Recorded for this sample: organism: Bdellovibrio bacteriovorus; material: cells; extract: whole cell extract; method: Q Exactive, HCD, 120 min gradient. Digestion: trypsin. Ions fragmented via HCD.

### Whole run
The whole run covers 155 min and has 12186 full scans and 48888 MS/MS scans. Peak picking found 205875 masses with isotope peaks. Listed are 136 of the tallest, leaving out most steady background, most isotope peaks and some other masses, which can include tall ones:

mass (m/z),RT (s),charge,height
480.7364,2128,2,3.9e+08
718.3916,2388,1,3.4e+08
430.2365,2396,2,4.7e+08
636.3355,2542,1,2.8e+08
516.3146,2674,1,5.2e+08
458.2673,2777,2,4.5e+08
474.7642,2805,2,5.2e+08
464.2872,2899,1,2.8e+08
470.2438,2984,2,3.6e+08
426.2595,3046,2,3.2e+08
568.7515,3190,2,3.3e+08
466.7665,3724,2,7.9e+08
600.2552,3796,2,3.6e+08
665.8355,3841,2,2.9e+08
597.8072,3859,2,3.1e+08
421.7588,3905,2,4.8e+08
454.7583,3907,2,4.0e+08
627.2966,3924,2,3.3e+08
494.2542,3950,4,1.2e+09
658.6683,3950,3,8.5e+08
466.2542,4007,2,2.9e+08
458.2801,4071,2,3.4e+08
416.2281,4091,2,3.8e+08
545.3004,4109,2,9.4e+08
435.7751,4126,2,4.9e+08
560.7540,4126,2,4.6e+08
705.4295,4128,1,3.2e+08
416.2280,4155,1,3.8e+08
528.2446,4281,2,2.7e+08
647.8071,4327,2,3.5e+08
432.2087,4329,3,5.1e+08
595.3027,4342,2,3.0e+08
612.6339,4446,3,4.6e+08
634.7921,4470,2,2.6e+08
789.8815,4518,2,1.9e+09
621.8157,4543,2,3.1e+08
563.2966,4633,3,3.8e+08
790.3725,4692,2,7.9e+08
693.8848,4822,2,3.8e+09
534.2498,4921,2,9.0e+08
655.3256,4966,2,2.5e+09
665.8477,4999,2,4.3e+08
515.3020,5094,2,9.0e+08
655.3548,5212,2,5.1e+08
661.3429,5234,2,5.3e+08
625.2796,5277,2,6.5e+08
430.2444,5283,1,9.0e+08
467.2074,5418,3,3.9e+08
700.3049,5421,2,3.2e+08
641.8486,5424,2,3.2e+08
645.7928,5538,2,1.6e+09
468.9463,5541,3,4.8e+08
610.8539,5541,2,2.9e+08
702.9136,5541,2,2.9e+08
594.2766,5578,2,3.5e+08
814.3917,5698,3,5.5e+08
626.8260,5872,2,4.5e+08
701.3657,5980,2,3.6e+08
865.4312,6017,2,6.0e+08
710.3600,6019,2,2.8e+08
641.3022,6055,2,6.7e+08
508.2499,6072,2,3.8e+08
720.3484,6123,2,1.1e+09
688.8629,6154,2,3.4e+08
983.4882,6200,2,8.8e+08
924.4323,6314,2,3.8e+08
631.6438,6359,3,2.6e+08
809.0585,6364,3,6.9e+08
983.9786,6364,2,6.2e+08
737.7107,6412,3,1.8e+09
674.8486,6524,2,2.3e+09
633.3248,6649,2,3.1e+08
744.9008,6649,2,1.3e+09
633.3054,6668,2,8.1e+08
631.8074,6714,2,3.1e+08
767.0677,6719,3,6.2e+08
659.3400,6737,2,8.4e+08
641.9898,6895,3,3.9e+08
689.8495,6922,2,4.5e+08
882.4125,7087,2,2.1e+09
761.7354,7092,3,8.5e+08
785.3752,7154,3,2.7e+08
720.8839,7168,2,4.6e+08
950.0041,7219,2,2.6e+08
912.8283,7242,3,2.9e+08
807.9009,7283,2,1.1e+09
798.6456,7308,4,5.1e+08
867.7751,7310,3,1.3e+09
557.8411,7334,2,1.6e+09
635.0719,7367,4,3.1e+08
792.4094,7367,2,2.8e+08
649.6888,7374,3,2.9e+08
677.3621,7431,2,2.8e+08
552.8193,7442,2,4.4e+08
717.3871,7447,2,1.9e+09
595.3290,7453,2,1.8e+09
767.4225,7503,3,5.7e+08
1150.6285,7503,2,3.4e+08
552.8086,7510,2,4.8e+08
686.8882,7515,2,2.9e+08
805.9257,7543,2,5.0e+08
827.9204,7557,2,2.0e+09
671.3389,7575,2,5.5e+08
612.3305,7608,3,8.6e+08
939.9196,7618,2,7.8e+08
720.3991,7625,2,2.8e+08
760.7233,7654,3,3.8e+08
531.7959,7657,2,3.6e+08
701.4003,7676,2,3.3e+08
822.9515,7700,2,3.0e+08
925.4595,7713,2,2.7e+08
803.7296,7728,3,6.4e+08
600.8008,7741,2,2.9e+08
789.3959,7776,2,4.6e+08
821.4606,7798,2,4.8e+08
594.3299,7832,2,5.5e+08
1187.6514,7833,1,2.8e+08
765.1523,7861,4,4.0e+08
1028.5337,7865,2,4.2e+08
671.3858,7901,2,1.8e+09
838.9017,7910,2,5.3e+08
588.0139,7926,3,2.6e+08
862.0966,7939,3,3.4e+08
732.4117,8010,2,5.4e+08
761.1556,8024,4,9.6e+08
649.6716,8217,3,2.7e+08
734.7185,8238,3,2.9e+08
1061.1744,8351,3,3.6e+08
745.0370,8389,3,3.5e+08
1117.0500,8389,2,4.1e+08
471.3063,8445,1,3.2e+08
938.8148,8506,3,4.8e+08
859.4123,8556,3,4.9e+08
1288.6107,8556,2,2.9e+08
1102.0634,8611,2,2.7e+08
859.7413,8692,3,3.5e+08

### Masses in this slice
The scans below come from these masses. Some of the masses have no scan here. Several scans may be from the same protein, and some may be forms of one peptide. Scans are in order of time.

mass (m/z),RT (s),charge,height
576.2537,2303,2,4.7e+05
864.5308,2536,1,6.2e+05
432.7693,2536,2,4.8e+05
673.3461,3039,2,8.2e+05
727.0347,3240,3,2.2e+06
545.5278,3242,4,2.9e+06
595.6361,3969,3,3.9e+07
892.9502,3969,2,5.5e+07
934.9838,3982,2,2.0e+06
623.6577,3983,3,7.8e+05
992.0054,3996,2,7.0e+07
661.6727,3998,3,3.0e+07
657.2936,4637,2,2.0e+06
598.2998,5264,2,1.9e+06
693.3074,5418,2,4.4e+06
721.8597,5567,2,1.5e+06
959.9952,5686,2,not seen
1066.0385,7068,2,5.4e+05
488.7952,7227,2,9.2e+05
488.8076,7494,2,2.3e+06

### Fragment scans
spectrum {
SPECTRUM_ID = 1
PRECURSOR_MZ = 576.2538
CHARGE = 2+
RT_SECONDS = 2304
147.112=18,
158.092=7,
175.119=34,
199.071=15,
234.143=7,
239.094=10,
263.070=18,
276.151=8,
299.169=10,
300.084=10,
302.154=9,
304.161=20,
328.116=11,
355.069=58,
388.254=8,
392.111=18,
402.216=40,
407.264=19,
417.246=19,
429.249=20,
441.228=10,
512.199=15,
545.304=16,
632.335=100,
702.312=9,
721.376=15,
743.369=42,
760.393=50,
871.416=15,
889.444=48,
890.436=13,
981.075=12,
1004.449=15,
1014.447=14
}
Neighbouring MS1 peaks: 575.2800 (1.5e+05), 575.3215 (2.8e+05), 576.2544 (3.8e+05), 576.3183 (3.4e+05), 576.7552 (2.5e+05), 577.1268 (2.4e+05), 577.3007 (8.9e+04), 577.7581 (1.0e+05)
Leading candidate: M(+15.99)DEQSQIER, very strong
Source protein: Tetratricopeptide repeat protein (Bd3409, Q6MHX5)
Marked peaks:
ion	m/z
y5	632.335
y6	760.393
y7	889.444
y6-NH3	743.369
y1	175.119
y2	304.161
y3	417.246
b2	263.070
b3	392.111
y4	545.304
b2-CH4SO	199.071
b3-CH4SO	328.116
y1-NH3	158.092

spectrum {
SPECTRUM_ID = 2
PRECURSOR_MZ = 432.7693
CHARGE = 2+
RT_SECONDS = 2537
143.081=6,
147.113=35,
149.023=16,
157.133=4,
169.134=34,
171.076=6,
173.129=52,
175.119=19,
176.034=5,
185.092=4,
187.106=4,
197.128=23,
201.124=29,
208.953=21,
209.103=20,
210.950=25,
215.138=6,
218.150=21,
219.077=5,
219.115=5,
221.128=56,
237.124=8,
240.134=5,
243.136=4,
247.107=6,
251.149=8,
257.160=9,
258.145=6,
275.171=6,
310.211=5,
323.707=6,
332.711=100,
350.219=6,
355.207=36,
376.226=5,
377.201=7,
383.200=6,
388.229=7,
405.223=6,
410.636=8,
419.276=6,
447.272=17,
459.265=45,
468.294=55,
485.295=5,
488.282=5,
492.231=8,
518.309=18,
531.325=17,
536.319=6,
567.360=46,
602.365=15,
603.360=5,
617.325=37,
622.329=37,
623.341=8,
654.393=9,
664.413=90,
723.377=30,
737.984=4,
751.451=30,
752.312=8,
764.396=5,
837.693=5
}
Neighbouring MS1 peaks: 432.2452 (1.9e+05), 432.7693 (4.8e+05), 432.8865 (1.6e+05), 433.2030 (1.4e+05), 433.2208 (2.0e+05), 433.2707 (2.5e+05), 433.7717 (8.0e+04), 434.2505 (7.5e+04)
Leading candidate: ISPVIHAK, very strong
Source protein: Tetratricopeptide repeat protein (Bd3409, Q6MHX5)
Marked peaks:
ion	m/z
y6++	332.711
y6	664.413
y4	468.294
a2	173.129
y5	567.360
y3	355.207
y1	147.113
internal PV-CO	169.134
y7	751.451
b2	201.124
internal PV	197.128
y2	218.150
internal HA	209.103
internal PVIHA	518.309
internal PVIH	447.272
internal IH	251.149
internal VIH	350.219
y7++	376.226
internal PVI	310.211
internal SP	185.092

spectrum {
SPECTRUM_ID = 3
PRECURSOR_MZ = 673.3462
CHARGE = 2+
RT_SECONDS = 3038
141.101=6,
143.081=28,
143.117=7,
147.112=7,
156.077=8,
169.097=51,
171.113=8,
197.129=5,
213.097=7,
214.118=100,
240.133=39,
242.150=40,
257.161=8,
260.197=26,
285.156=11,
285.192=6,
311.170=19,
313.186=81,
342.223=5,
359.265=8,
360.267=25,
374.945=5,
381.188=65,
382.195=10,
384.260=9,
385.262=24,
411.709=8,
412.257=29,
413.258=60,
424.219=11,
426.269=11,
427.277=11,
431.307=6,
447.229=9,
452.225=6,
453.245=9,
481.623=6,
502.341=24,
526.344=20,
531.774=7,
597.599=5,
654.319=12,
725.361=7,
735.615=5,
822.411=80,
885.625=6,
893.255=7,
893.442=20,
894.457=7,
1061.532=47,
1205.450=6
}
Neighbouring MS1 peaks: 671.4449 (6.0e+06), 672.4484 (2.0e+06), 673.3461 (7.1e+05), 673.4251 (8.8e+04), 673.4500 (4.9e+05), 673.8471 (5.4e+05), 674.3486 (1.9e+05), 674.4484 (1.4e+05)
Leading candidate: AAAAPAAPATTAPAGH, very strong
Source protein: Uncharacterized protein (Bd2577, Q6MK36)
Marked peaks:
ion	m/z
b3	214.118
y9	822.411
y4	381.188
internal AP	169.097
y12	1061.532
internal AAP	240.133
b2	143.081
y10	893.442
internal AAAP	311.170
y7	654.319
b4	285.156
b6	453.245
y10++	447.229
a4	257.161
y9++	411.709
y1	156.077
y8	725.361
y2	213.097
b11	894.457
internal AP-CO	141.101
y5	452.225

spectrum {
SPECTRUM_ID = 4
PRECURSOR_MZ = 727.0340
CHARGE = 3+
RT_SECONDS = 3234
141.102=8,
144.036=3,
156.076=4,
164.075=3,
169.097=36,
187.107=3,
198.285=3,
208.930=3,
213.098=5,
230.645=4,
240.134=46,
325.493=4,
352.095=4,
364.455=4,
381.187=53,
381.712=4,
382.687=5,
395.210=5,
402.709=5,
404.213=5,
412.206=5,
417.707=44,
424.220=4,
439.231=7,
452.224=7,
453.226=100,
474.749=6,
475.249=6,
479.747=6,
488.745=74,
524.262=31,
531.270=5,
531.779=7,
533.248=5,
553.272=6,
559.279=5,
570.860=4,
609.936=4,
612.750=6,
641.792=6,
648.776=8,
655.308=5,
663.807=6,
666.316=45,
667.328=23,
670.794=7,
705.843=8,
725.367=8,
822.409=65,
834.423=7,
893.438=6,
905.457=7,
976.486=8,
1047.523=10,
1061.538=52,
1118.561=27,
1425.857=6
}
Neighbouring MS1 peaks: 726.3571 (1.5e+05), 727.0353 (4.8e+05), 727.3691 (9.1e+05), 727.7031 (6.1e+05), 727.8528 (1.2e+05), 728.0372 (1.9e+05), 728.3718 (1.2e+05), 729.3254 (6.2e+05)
Compared with scan 3, this peptide measures about 833.40 Da heavier. Recurring here: that scan's y1, y2, y4, y5, y8, y9, y10 and y12. Moved by the same mass: that scan's b2 to 976.486 (b10 here), b3 to 1047.523 (b11 here), b4 to 1118.561 (b12 here).
Leading candidate: HAK(+58.01)EAAPAAAAAPAAPATTAPAGH, moderate
Source protein: Uncharacterized protein (Bd2577, Q6MK36), if the peptide is right
Marked peaks:
ion	m/z
b9++	453.226
b10++	488.745
y9	822.409
y4	381.187
y12	1061.538
internal AAP	240.134
b6	666.316
b8++	417.707
internal AP	169.097
b11++	524.262
b12	1118.561
b11	1047.523
internal AP-CO	141.102
b10	976.486
y8	725.367
b8	834.423
b9	905.457
y5	452.224
y10	893.438
b10-H2O++	479.747
y6	553.272
y2	213.098
b3	395.210
y12++	531.270
y9-H2O++	402.709
y1	156.076

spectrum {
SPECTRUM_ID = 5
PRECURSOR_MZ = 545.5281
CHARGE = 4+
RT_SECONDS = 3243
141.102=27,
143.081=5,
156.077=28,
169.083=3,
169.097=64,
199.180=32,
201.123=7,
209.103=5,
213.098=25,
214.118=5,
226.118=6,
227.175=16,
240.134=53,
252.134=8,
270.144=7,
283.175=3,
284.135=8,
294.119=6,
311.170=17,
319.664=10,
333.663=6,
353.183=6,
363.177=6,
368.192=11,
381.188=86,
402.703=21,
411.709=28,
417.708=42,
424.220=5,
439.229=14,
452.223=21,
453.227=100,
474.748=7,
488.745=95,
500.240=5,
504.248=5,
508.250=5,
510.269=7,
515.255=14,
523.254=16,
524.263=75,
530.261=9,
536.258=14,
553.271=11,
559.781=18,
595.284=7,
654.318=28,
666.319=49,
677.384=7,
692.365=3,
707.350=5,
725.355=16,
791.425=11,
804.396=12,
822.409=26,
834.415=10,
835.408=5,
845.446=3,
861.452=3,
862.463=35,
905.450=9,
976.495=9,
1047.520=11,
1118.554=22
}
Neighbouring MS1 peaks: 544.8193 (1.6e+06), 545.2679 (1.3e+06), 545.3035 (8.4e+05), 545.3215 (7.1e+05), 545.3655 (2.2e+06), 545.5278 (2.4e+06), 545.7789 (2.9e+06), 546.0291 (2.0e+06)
Against scan 3, this peptide measures about 833.41 Da heavier. Shared peaks include that scan's y1, y2, y4, y5, y7, y8, y9 and y9++. Shifted by that mass: scan 3's b3 to 1047.520 (b11 here), b4 to 1118.554 (b12 here).
Leading candidate: HAK(+58.01)EAAPAAAAAPAAPATTAPAGH, moderate
Source protein: Uncharacterized protein (Bd2577, Q6MK36), if the peptide is right
Marked peaks:
ion	m/z
b9++	453.227
b10++	488.745
y4	381.188
b11++	524.263
internal AP	169.097
internal AAP	240.134
b6	666.319
b8++	417.708
y7	654.318
y9++	411.709
y1	156.077
internal AP-CO	141.102
y9	822.409
y2	213.098
b12	1118.554
y5	452.223
y9-H2O++	402.703
b12++	559.781
internal AAPA	311.170
y8	725.355
b11-H2O++	515.255
y9-H2O	804.396
y6	553.271
b11	1047.520
b8	834.415
b9	905.450
y3	284.135
internal PAT-H2O	252.134
b5	595.284
internal PAT	270.144
b6++	333.663
y4-H2O	363.177
internal PAG	226.118
internal AAA	214.118
y8-H2O	707.350
internal AA	143.081
b2	209.103

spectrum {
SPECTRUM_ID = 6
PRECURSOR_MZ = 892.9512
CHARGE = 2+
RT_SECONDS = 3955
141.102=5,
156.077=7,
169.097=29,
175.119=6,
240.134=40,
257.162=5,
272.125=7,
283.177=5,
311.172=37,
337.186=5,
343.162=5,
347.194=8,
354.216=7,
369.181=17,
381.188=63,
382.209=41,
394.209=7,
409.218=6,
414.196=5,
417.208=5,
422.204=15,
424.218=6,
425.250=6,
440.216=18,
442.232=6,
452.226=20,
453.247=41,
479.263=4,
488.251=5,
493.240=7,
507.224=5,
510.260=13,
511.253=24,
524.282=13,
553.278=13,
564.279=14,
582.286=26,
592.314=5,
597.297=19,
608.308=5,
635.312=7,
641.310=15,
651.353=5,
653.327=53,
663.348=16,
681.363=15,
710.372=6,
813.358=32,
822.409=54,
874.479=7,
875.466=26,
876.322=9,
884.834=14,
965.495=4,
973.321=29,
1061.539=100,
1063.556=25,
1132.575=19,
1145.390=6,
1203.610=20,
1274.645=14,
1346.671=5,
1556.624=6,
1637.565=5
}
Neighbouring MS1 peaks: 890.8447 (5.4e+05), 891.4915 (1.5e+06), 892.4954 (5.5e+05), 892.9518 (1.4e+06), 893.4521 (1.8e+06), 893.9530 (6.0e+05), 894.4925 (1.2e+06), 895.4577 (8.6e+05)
Against scan 3, the neutral mass is about 439.21 Da heavier. Shared peaks include that scan's y1, y4, y5, y9 and y12. Moved by the same mass: that scan's b2 to 582.286 (b7 here), b3 to 653.327 (b8 here).
Leading candidate: EAAPAAAAAPAAPATTAPAGH, very strong
Source protein: Uncharacterized protein (Bd2577, Q6MK36)
Marked peaks:
ion	m/z
y12	1061.539
y4	381.188
y9	822.409
b8	653.327
internal PAAAAA	453.247
internal PAAAA	382.209
internal AAP	240.134
internal AAPA	311.172
internal AP	169.097
b7	582.286
b6	511.253
y5	452.226
y14	1203.610
y13	1132.575
b5	440.216
b4	369.181
b5-H2O	422.204
y15	1274.645
b7-H2O	564.279
y6	553.278
b6-H2O	493.240
y1	156.077
b8-H2O	635.312
b3	272.125
internal PATTA	442.232
internal AP-CO	141.102
internal PAAP	337.186

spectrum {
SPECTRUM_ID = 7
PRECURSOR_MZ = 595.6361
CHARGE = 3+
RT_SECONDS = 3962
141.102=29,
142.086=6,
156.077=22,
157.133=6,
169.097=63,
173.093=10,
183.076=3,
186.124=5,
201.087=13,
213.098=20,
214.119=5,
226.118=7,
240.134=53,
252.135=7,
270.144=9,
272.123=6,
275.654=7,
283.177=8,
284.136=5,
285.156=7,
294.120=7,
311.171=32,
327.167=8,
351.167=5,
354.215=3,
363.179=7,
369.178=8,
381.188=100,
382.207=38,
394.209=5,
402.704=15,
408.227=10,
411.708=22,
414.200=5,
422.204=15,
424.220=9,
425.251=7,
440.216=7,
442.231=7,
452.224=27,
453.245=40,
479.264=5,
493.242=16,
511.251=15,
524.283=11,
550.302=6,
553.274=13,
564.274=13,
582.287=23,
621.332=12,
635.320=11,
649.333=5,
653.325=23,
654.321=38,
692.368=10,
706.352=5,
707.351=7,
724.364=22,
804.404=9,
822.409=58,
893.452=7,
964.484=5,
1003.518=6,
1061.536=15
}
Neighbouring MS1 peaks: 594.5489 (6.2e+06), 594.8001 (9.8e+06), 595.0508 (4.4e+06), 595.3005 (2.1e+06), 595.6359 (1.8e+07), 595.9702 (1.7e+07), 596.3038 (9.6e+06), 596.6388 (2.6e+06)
The same neutral mass as scan 6, in a different charge state and at about the same time. Shared peaks include that scan's b7, b8, y1, y4, y5, y6, y9 and y12.
Leading candidate: EAAPAAAAAPAAPATTAPAGH, very strong
Source protein: Uncharacterized protein (Bd2577, Q6MK36)
Marked peaks:
ion	m/z
y4	381.188
internal AP	169.097
y9	822.409
internal AAP	240.134
internal PAAAAA	453.245
internal PAAAA	382.207
y7	654.321
internal AAPA	311.171
internal AP-CO	141.102
y5	452.224
b8	653.325
b7	582.287
b9	724.364
y9++	411.708
y1	156.077
y2	213.098
b6-H2O	493.242
y12	1061.536
b5-H2O	422.204
y9-H2O++	402.704
b6	511.251
b7-H2O	564.274
b2	201.087
y6	553.274
b8-H2O	635.320
internal PAAPA	408.227
a2	173.093
internal PAT	270.144
y9-H2O	804.404
b4	369.178
y8++	363.179
internal PAG	226.118
internal PAT-H2O	252.135
y8-H2O	707.351
b5	440.216
internal AAAA	285.156
internal PATTA	442.231
y10	893.452
b3	272.123
b4-H2O	351.167
internal AAA	214.119
y11	964.484
y3	284.136
b9-H2O	706.352
b2-H2O	183.076

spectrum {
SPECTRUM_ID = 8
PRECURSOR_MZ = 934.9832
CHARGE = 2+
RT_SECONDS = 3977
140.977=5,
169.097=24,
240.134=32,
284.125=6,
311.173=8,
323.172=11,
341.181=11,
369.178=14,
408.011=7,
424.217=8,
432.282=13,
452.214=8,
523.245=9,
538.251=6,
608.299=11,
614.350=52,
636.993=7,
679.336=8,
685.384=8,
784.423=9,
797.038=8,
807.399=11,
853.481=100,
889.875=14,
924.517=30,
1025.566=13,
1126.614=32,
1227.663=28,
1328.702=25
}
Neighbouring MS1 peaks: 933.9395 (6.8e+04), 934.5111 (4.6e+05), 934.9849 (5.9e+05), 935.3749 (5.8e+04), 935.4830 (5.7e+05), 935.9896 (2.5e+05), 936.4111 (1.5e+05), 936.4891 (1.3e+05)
Leading candidate: ETAPAATTTTAPAAPAAEVK, strong
Source protein: Uncharacterized protein (Bd2577, Q6MK36)
Marked peaks:
ion	m/z
y9	853.481
y6	614.350
internal APA	240.134
y12	1126.614
y10	924.517
y13	1227.663
y14	1328.702
internal AP	169.097
internal PAAE	369.178
y11	1025.566
internal TAPA	341.181
y17++	784.423
y7	685.384
b5-H2O	452.214
internal APAA	311.173
b3-H2O	284.125

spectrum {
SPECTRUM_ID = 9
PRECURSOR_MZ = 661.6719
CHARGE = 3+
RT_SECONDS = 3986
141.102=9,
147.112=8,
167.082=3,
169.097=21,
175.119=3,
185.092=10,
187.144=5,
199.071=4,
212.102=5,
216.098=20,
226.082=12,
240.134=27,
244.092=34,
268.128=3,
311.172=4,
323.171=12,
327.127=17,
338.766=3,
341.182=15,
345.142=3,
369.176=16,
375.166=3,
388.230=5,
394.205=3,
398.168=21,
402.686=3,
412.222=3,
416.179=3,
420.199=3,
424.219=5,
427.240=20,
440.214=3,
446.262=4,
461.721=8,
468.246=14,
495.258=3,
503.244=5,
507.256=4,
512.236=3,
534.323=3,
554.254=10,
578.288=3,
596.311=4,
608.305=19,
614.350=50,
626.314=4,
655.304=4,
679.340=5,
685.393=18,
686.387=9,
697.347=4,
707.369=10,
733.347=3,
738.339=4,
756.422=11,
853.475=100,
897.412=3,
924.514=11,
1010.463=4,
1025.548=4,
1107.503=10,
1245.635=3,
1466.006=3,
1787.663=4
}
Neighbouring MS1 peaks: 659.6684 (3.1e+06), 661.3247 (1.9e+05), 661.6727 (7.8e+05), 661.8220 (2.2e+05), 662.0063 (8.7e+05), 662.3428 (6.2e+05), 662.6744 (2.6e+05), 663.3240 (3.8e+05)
Against scan 8, the neutral mass is about 114.04 Da heavier. Shared peaks include that scan's y6, y7, y9, y10 and y11.
Leading candidate: NETAPAATTTTAPAAPAAEVK, very strong
Source protein: Uncharacterized protein (Bd2577, Q6MK36)
Marked peaks:
ion	m/z
y9	853.475
y6	614.350
b2	244.092
internal APA	240.134
b4-H2O	398.168
internal AP	169.097
a2	216.098
y9++	427.240
y7	685.393
b3-H2O	327.127
internal PAAE	369.176
internal TAPA	341.182
internal PAAEV	468.246
b2-H2O	226.082
y10	924.514
y8	756.422
internal AP-CO	141.102
y1	147.112
b7	655.304
y11	1025.548
b8-H2O	738.339
internal APAA	311.172
y4	446.262
b4	416.179
b3	345.142

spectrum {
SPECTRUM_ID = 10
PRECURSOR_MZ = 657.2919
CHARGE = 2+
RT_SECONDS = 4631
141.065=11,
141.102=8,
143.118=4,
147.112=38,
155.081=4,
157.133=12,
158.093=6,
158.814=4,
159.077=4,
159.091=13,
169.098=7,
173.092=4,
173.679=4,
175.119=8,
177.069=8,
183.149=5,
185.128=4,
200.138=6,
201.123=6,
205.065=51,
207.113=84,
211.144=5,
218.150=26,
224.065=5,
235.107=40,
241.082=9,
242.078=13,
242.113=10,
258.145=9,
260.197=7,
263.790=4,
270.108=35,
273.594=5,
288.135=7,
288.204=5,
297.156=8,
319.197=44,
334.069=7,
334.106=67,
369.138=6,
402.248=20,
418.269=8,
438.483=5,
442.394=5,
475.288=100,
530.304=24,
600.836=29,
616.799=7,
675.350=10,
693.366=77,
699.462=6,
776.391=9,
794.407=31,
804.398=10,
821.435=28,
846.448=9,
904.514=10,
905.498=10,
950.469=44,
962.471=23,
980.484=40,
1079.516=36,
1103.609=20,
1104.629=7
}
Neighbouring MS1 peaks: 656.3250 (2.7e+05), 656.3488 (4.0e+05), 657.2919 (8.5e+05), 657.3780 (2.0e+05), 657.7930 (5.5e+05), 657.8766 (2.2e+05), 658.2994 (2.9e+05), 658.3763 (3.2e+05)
Leading candidate: not identified
A peptide near this m/z would explain some peaks: SFEEQYQNLR, charge 2, m/z 657.31; its peaks: y1 175.119, b2 235.107, y2 288.204, y3 402.248, y4 530.304, y5 693.366, y7 950.469, y8 1079.516

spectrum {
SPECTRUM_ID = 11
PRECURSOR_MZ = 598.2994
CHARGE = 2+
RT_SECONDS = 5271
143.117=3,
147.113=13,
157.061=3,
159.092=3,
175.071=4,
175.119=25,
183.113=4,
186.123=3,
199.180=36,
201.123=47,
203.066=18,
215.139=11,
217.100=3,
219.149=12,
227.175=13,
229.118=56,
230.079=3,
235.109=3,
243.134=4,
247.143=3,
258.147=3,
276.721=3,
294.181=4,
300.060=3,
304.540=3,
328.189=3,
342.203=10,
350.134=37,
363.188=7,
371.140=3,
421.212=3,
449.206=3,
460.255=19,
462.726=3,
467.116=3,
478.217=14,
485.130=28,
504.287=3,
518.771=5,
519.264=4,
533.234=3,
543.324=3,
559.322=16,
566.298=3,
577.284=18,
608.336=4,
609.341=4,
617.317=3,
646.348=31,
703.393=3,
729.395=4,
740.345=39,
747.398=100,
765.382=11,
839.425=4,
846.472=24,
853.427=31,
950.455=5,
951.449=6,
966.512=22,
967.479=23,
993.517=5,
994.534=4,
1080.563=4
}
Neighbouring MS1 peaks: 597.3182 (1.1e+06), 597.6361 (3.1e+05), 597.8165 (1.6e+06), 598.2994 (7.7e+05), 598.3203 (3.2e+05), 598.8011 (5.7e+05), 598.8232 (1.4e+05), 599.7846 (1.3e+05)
Leading candidate: SDFVTSVAVDR, very strong
Source protein: Tetratricopeptide repeat protein (Bd3409, Q6MHX5)
Marked peaks:
ion	m/z
y7	747.398
b3	350.134
y6	646.348
y1	175.119
y8	846.472
y4	460.255
b2	203.066
y5	559.322
y9	993.517
a2	175.071
y7-H2O	729.395
b4	449.206
a4	421.212
internal SVA	258.147
Further peaks fit a co-eluting peptide: VEIIYVDSEK, charge 2, m/z 597.82; its peaks: y1 147.113, b2 229.118, b3 342.203, y3 363.188, y4 478.217, y5 577.284, y6 740.345, y7 853.427, y8 966.512

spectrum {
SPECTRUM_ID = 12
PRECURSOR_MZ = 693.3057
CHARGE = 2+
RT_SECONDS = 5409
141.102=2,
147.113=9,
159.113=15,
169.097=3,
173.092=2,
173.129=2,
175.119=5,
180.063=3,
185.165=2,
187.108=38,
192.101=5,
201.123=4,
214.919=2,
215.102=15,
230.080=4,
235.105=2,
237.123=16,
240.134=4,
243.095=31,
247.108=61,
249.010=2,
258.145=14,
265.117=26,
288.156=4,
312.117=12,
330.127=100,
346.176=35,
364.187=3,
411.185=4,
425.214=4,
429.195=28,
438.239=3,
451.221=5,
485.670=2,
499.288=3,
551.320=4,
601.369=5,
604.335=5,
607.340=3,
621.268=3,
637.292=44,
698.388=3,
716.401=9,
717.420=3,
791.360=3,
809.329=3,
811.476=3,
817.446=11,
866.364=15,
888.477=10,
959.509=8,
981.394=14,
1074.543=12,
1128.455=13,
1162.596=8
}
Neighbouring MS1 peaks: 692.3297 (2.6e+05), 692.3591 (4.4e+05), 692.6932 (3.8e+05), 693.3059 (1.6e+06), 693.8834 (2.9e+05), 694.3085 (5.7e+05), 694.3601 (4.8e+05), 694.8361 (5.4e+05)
Leading candidate: SGIFDGGDPDYSR, strong
Source protein: Tetratricopeptide repeat protein (Bd3409, Q6MHX5)
Marked peaks:
ion	m/z
y5	637.292
y8	866.364
y9	981.394
b3	258.145
y10	1128.455
y1	175.119
y3	425.214
b3-H2O	240.134
y7	809.329
y11++	621.268

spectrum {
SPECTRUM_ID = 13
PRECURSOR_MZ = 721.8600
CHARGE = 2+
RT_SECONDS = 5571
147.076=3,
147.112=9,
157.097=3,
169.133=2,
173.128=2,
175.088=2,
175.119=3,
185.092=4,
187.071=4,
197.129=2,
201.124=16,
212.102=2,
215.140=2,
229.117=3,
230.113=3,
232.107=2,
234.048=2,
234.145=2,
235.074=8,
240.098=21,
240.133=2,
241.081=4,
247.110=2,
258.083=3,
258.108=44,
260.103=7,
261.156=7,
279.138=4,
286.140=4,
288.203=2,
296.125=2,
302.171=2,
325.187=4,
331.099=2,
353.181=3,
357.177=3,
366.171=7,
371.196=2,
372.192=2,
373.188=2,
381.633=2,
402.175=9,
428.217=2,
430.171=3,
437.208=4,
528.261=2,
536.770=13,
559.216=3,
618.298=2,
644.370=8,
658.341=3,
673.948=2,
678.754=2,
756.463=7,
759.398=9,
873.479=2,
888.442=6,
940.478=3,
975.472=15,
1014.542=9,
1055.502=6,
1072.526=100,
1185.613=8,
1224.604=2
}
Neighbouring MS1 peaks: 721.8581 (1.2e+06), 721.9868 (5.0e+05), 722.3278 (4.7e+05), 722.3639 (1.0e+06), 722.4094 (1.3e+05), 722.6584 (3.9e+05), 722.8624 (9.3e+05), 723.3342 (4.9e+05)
Leading candidate: EQIPSEDELNLR, very strong
Source protein: Tetratricopeptide repeat protein (Bd3409, Q6MHX5)
Marked peaks:
ion	m/z
y9	1072.526
b2	258.108
b2-H2O	240.098
y8	975.472
y9++	536.770
y6	759.398
y5	644.370
y10	1185.613
y7	888.442
y9-NH3	1055.502
b2-NH3	241.081
internal PS	185.092
y1	175.119
a2	230.113
internal ELN	357.177
b3-H2O	353.181
internal PS-CO	157.097
b3	371.196
y2	288.203

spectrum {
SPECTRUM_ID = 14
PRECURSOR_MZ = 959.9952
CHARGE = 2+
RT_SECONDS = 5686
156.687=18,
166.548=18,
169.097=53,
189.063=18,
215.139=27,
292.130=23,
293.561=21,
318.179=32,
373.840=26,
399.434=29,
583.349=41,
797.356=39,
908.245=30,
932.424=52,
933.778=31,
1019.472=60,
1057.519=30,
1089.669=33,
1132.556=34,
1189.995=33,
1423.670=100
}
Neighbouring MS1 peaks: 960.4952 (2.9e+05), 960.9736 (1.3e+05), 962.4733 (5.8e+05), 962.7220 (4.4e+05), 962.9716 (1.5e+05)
Leading candidate: ITPAIYQISPQSTEENK, strong
Source protein: Tetratricopeptide repeat protein (Bd3409, Q6MHX5)
Marked peaks:
ion	m/z
y12	1423.670
y9	1019.472
y8	932.424
y10	1132.556
b2	215.139

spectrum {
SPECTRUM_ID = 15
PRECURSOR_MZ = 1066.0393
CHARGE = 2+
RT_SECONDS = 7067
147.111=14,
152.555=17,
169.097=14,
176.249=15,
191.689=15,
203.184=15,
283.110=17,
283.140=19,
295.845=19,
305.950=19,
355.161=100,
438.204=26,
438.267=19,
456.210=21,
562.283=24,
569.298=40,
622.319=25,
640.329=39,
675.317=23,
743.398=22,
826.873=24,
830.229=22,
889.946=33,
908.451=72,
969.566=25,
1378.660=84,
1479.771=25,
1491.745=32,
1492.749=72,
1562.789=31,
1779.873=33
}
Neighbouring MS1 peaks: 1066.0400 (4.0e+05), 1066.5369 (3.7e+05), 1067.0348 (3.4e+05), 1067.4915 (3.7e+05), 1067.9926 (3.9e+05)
Leading candidate: PAADTLAIADQGVGFAANDSVK, strong
Source protein: Tetratricopeptide repeat protein (Bd3409, Q6MHX5)
Marked peaks:
ion	m/z
b4	355.161
y14	1378.660
y9	908.451
b6	569.298
b7	640.329
y15	1491.745
y16	1562.789
b5-H2O	438.204
b7-H2O	622.319
y5	562.283
b5	456.210
b2	169.097
y1	147.111

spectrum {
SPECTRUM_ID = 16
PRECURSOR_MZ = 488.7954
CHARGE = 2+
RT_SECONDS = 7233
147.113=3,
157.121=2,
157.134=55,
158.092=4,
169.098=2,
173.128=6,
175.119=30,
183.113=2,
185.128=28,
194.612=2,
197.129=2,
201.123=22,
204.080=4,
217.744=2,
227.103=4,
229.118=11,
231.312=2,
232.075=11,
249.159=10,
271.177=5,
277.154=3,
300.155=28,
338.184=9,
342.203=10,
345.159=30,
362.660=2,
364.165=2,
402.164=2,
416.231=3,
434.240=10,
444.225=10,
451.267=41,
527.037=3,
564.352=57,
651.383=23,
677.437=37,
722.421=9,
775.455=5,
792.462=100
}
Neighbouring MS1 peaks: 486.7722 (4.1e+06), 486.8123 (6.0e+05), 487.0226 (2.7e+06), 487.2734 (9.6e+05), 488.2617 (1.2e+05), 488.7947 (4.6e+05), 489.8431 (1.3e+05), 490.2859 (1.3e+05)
Leading candidate: ALDILYLR, very strong
Source protein: RNA polymerase sigma factor (Bd1714, Q6MMC2)
Marked peaks:
ion	m/z
y6	792.462
y4	564.352
a2	157.134
y3	451.267
y5	677.437
y1	175.119
b3	300.155
b2	185.128
internal LD-CO	201.123
internal LD	229.118
internal LDI	342.203
internal LY-CO	249.159
y3-NH3	434.240
y2-NH3	271.177
y1-NH3	158.092
internal LY	277.154

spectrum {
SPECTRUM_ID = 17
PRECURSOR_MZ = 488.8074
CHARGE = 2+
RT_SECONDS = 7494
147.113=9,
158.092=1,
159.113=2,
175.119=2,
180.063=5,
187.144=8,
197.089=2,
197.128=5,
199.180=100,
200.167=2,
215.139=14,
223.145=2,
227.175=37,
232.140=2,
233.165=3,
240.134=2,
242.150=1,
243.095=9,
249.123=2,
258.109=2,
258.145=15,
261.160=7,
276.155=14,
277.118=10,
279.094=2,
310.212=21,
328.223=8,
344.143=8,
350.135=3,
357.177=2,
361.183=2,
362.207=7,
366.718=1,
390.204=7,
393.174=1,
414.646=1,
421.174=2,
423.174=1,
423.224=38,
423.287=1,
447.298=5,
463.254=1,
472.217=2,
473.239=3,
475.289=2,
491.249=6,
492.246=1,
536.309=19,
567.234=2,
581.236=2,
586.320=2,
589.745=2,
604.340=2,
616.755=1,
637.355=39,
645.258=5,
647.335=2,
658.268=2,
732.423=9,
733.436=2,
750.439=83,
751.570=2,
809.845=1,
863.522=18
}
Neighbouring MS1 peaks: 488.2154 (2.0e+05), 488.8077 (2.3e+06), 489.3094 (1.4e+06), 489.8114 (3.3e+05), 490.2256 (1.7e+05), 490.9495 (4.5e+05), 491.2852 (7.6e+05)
Leading candidate: LLLTLFEK, very strong
Source protein: Tetratricopeptide repeat protein (Bd3409, Q6MHX5)
Marked peaks:
ion	m/z
a2	199.180
y6	750.439
y5	637.355
y3	423.224
b2	227.175
internal LLT-H2O	310.212
y4	536.309
y7	863.522
y2-H2O	258.145
y2	276.155
internal LT	215.139
internal FE	277.118
y6-H2O	732.423
y1	147.113
internal LLT	328.223
internal LT-CO	187.144
internal LFE	390.204
internal LF	261.160
internal TLF	362.207
internal TLFE	491.249
internal LT-H2O	197.128
internal LF-CO	233.165
internal LTLF	475.289
internal FE-CO	249.123
y6-H2O++	366.718

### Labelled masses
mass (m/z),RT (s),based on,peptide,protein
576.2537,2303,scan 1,M(+15.99)DEQSQIER,Tetratricopeptide repeat protein (Q6MHX5)
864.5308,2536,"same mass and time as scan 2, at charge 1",ISPVIHAK,Tetratricopeptide repeat protein (Q6MHX5)
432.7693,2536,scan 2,ISPVIHAK,Tetratricopeptide repeat protein (Q6MHX5)
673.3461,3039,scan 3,AAAAPAAPATTAPAGH,Uncharacterized protein (Q6MK36)
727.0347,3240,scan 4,HAK(+58.01)EAAPAAAAAPAAPATTAPAGH (uncertain),"Uncharacterized protein (Q6MK36), if the peptide is right"
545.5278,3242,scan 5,HAK(+58.01)EAAPAAAAAPAAPATTAPAGH (uncertain),"Uncharacterized protein (Q6MK36), if the peptide is right"
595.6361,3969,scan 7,EAAPAAAAAPAAPATTAPAGH,Uncharacterized protein (Q6MK36)
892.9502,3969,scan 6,EAAPAAAAAPAAPATTAPAGH,Uncharacterized protein (Q6MK36)
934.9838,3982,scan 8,ETAPAATTTTAPAAPAAEVK,Uncharacterized protein (Q6MK36)
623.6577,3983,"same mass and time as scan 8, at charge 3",ETAPAATTTTAPAAPAAEVK,Uncharacterized protein (Q6MK36)
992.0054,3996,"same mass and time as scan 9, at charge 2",NETAPAATTTTAPAAPAAEVK,Uncharacterized protein (Q6MK36)
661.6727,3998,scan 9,NETAPAATTTTAPAAPAAEVK,Uncharacterized protein (Q6MK36)
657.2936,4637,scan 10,unknown,-
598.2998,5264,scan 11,SDFVTSVAVDR,Tetratricopeptide repeat protein (Q6MHX5)
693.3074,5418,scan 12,SGIFDGGDPDYSR,Tetratricopeptide repeat protein (Q6MHX5)
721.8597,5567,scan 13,EQIPSEDELNLR,Tetratricopeptide repeat protein (Q6MHX5)
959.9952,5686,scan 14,ITPAIYQISPQSTEENK,Tetratricopeptide repeat protein (Q6MHX5)
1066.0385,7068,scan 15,PAADTLAIADQGVGFAANDSVK,Tetratricopeptide repeat protein (Q6MHX5)
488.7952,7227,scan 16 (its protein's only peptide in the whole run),ALDILYLR,RNA polymerase sigma factor (Q6MMC2) (rests on one peptide)
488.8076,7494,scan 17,LLLTLFEK,Tetratricopeptide repeat protein (Q6MHX5)

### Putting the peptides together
- Scans 1, 2, 11, 12, 13, 14, 15 and 17: 8 peptides of Tetratricopeptide repeat protein (Bd3409, Q6MHX5). These scans cover residues 95-105, 185-219, 258-274, 278-285, 711-722, 749-757 and 829-836 of its 940 residues.
- Scans 3, 6, 7, 8 and 9: 4 peptides of Uncharacterized protein (Bd2577, Q6MK36). These scans cover residues 20-40 and 53-73 of its 73 residues. Scans 4 and 5 may belong here too.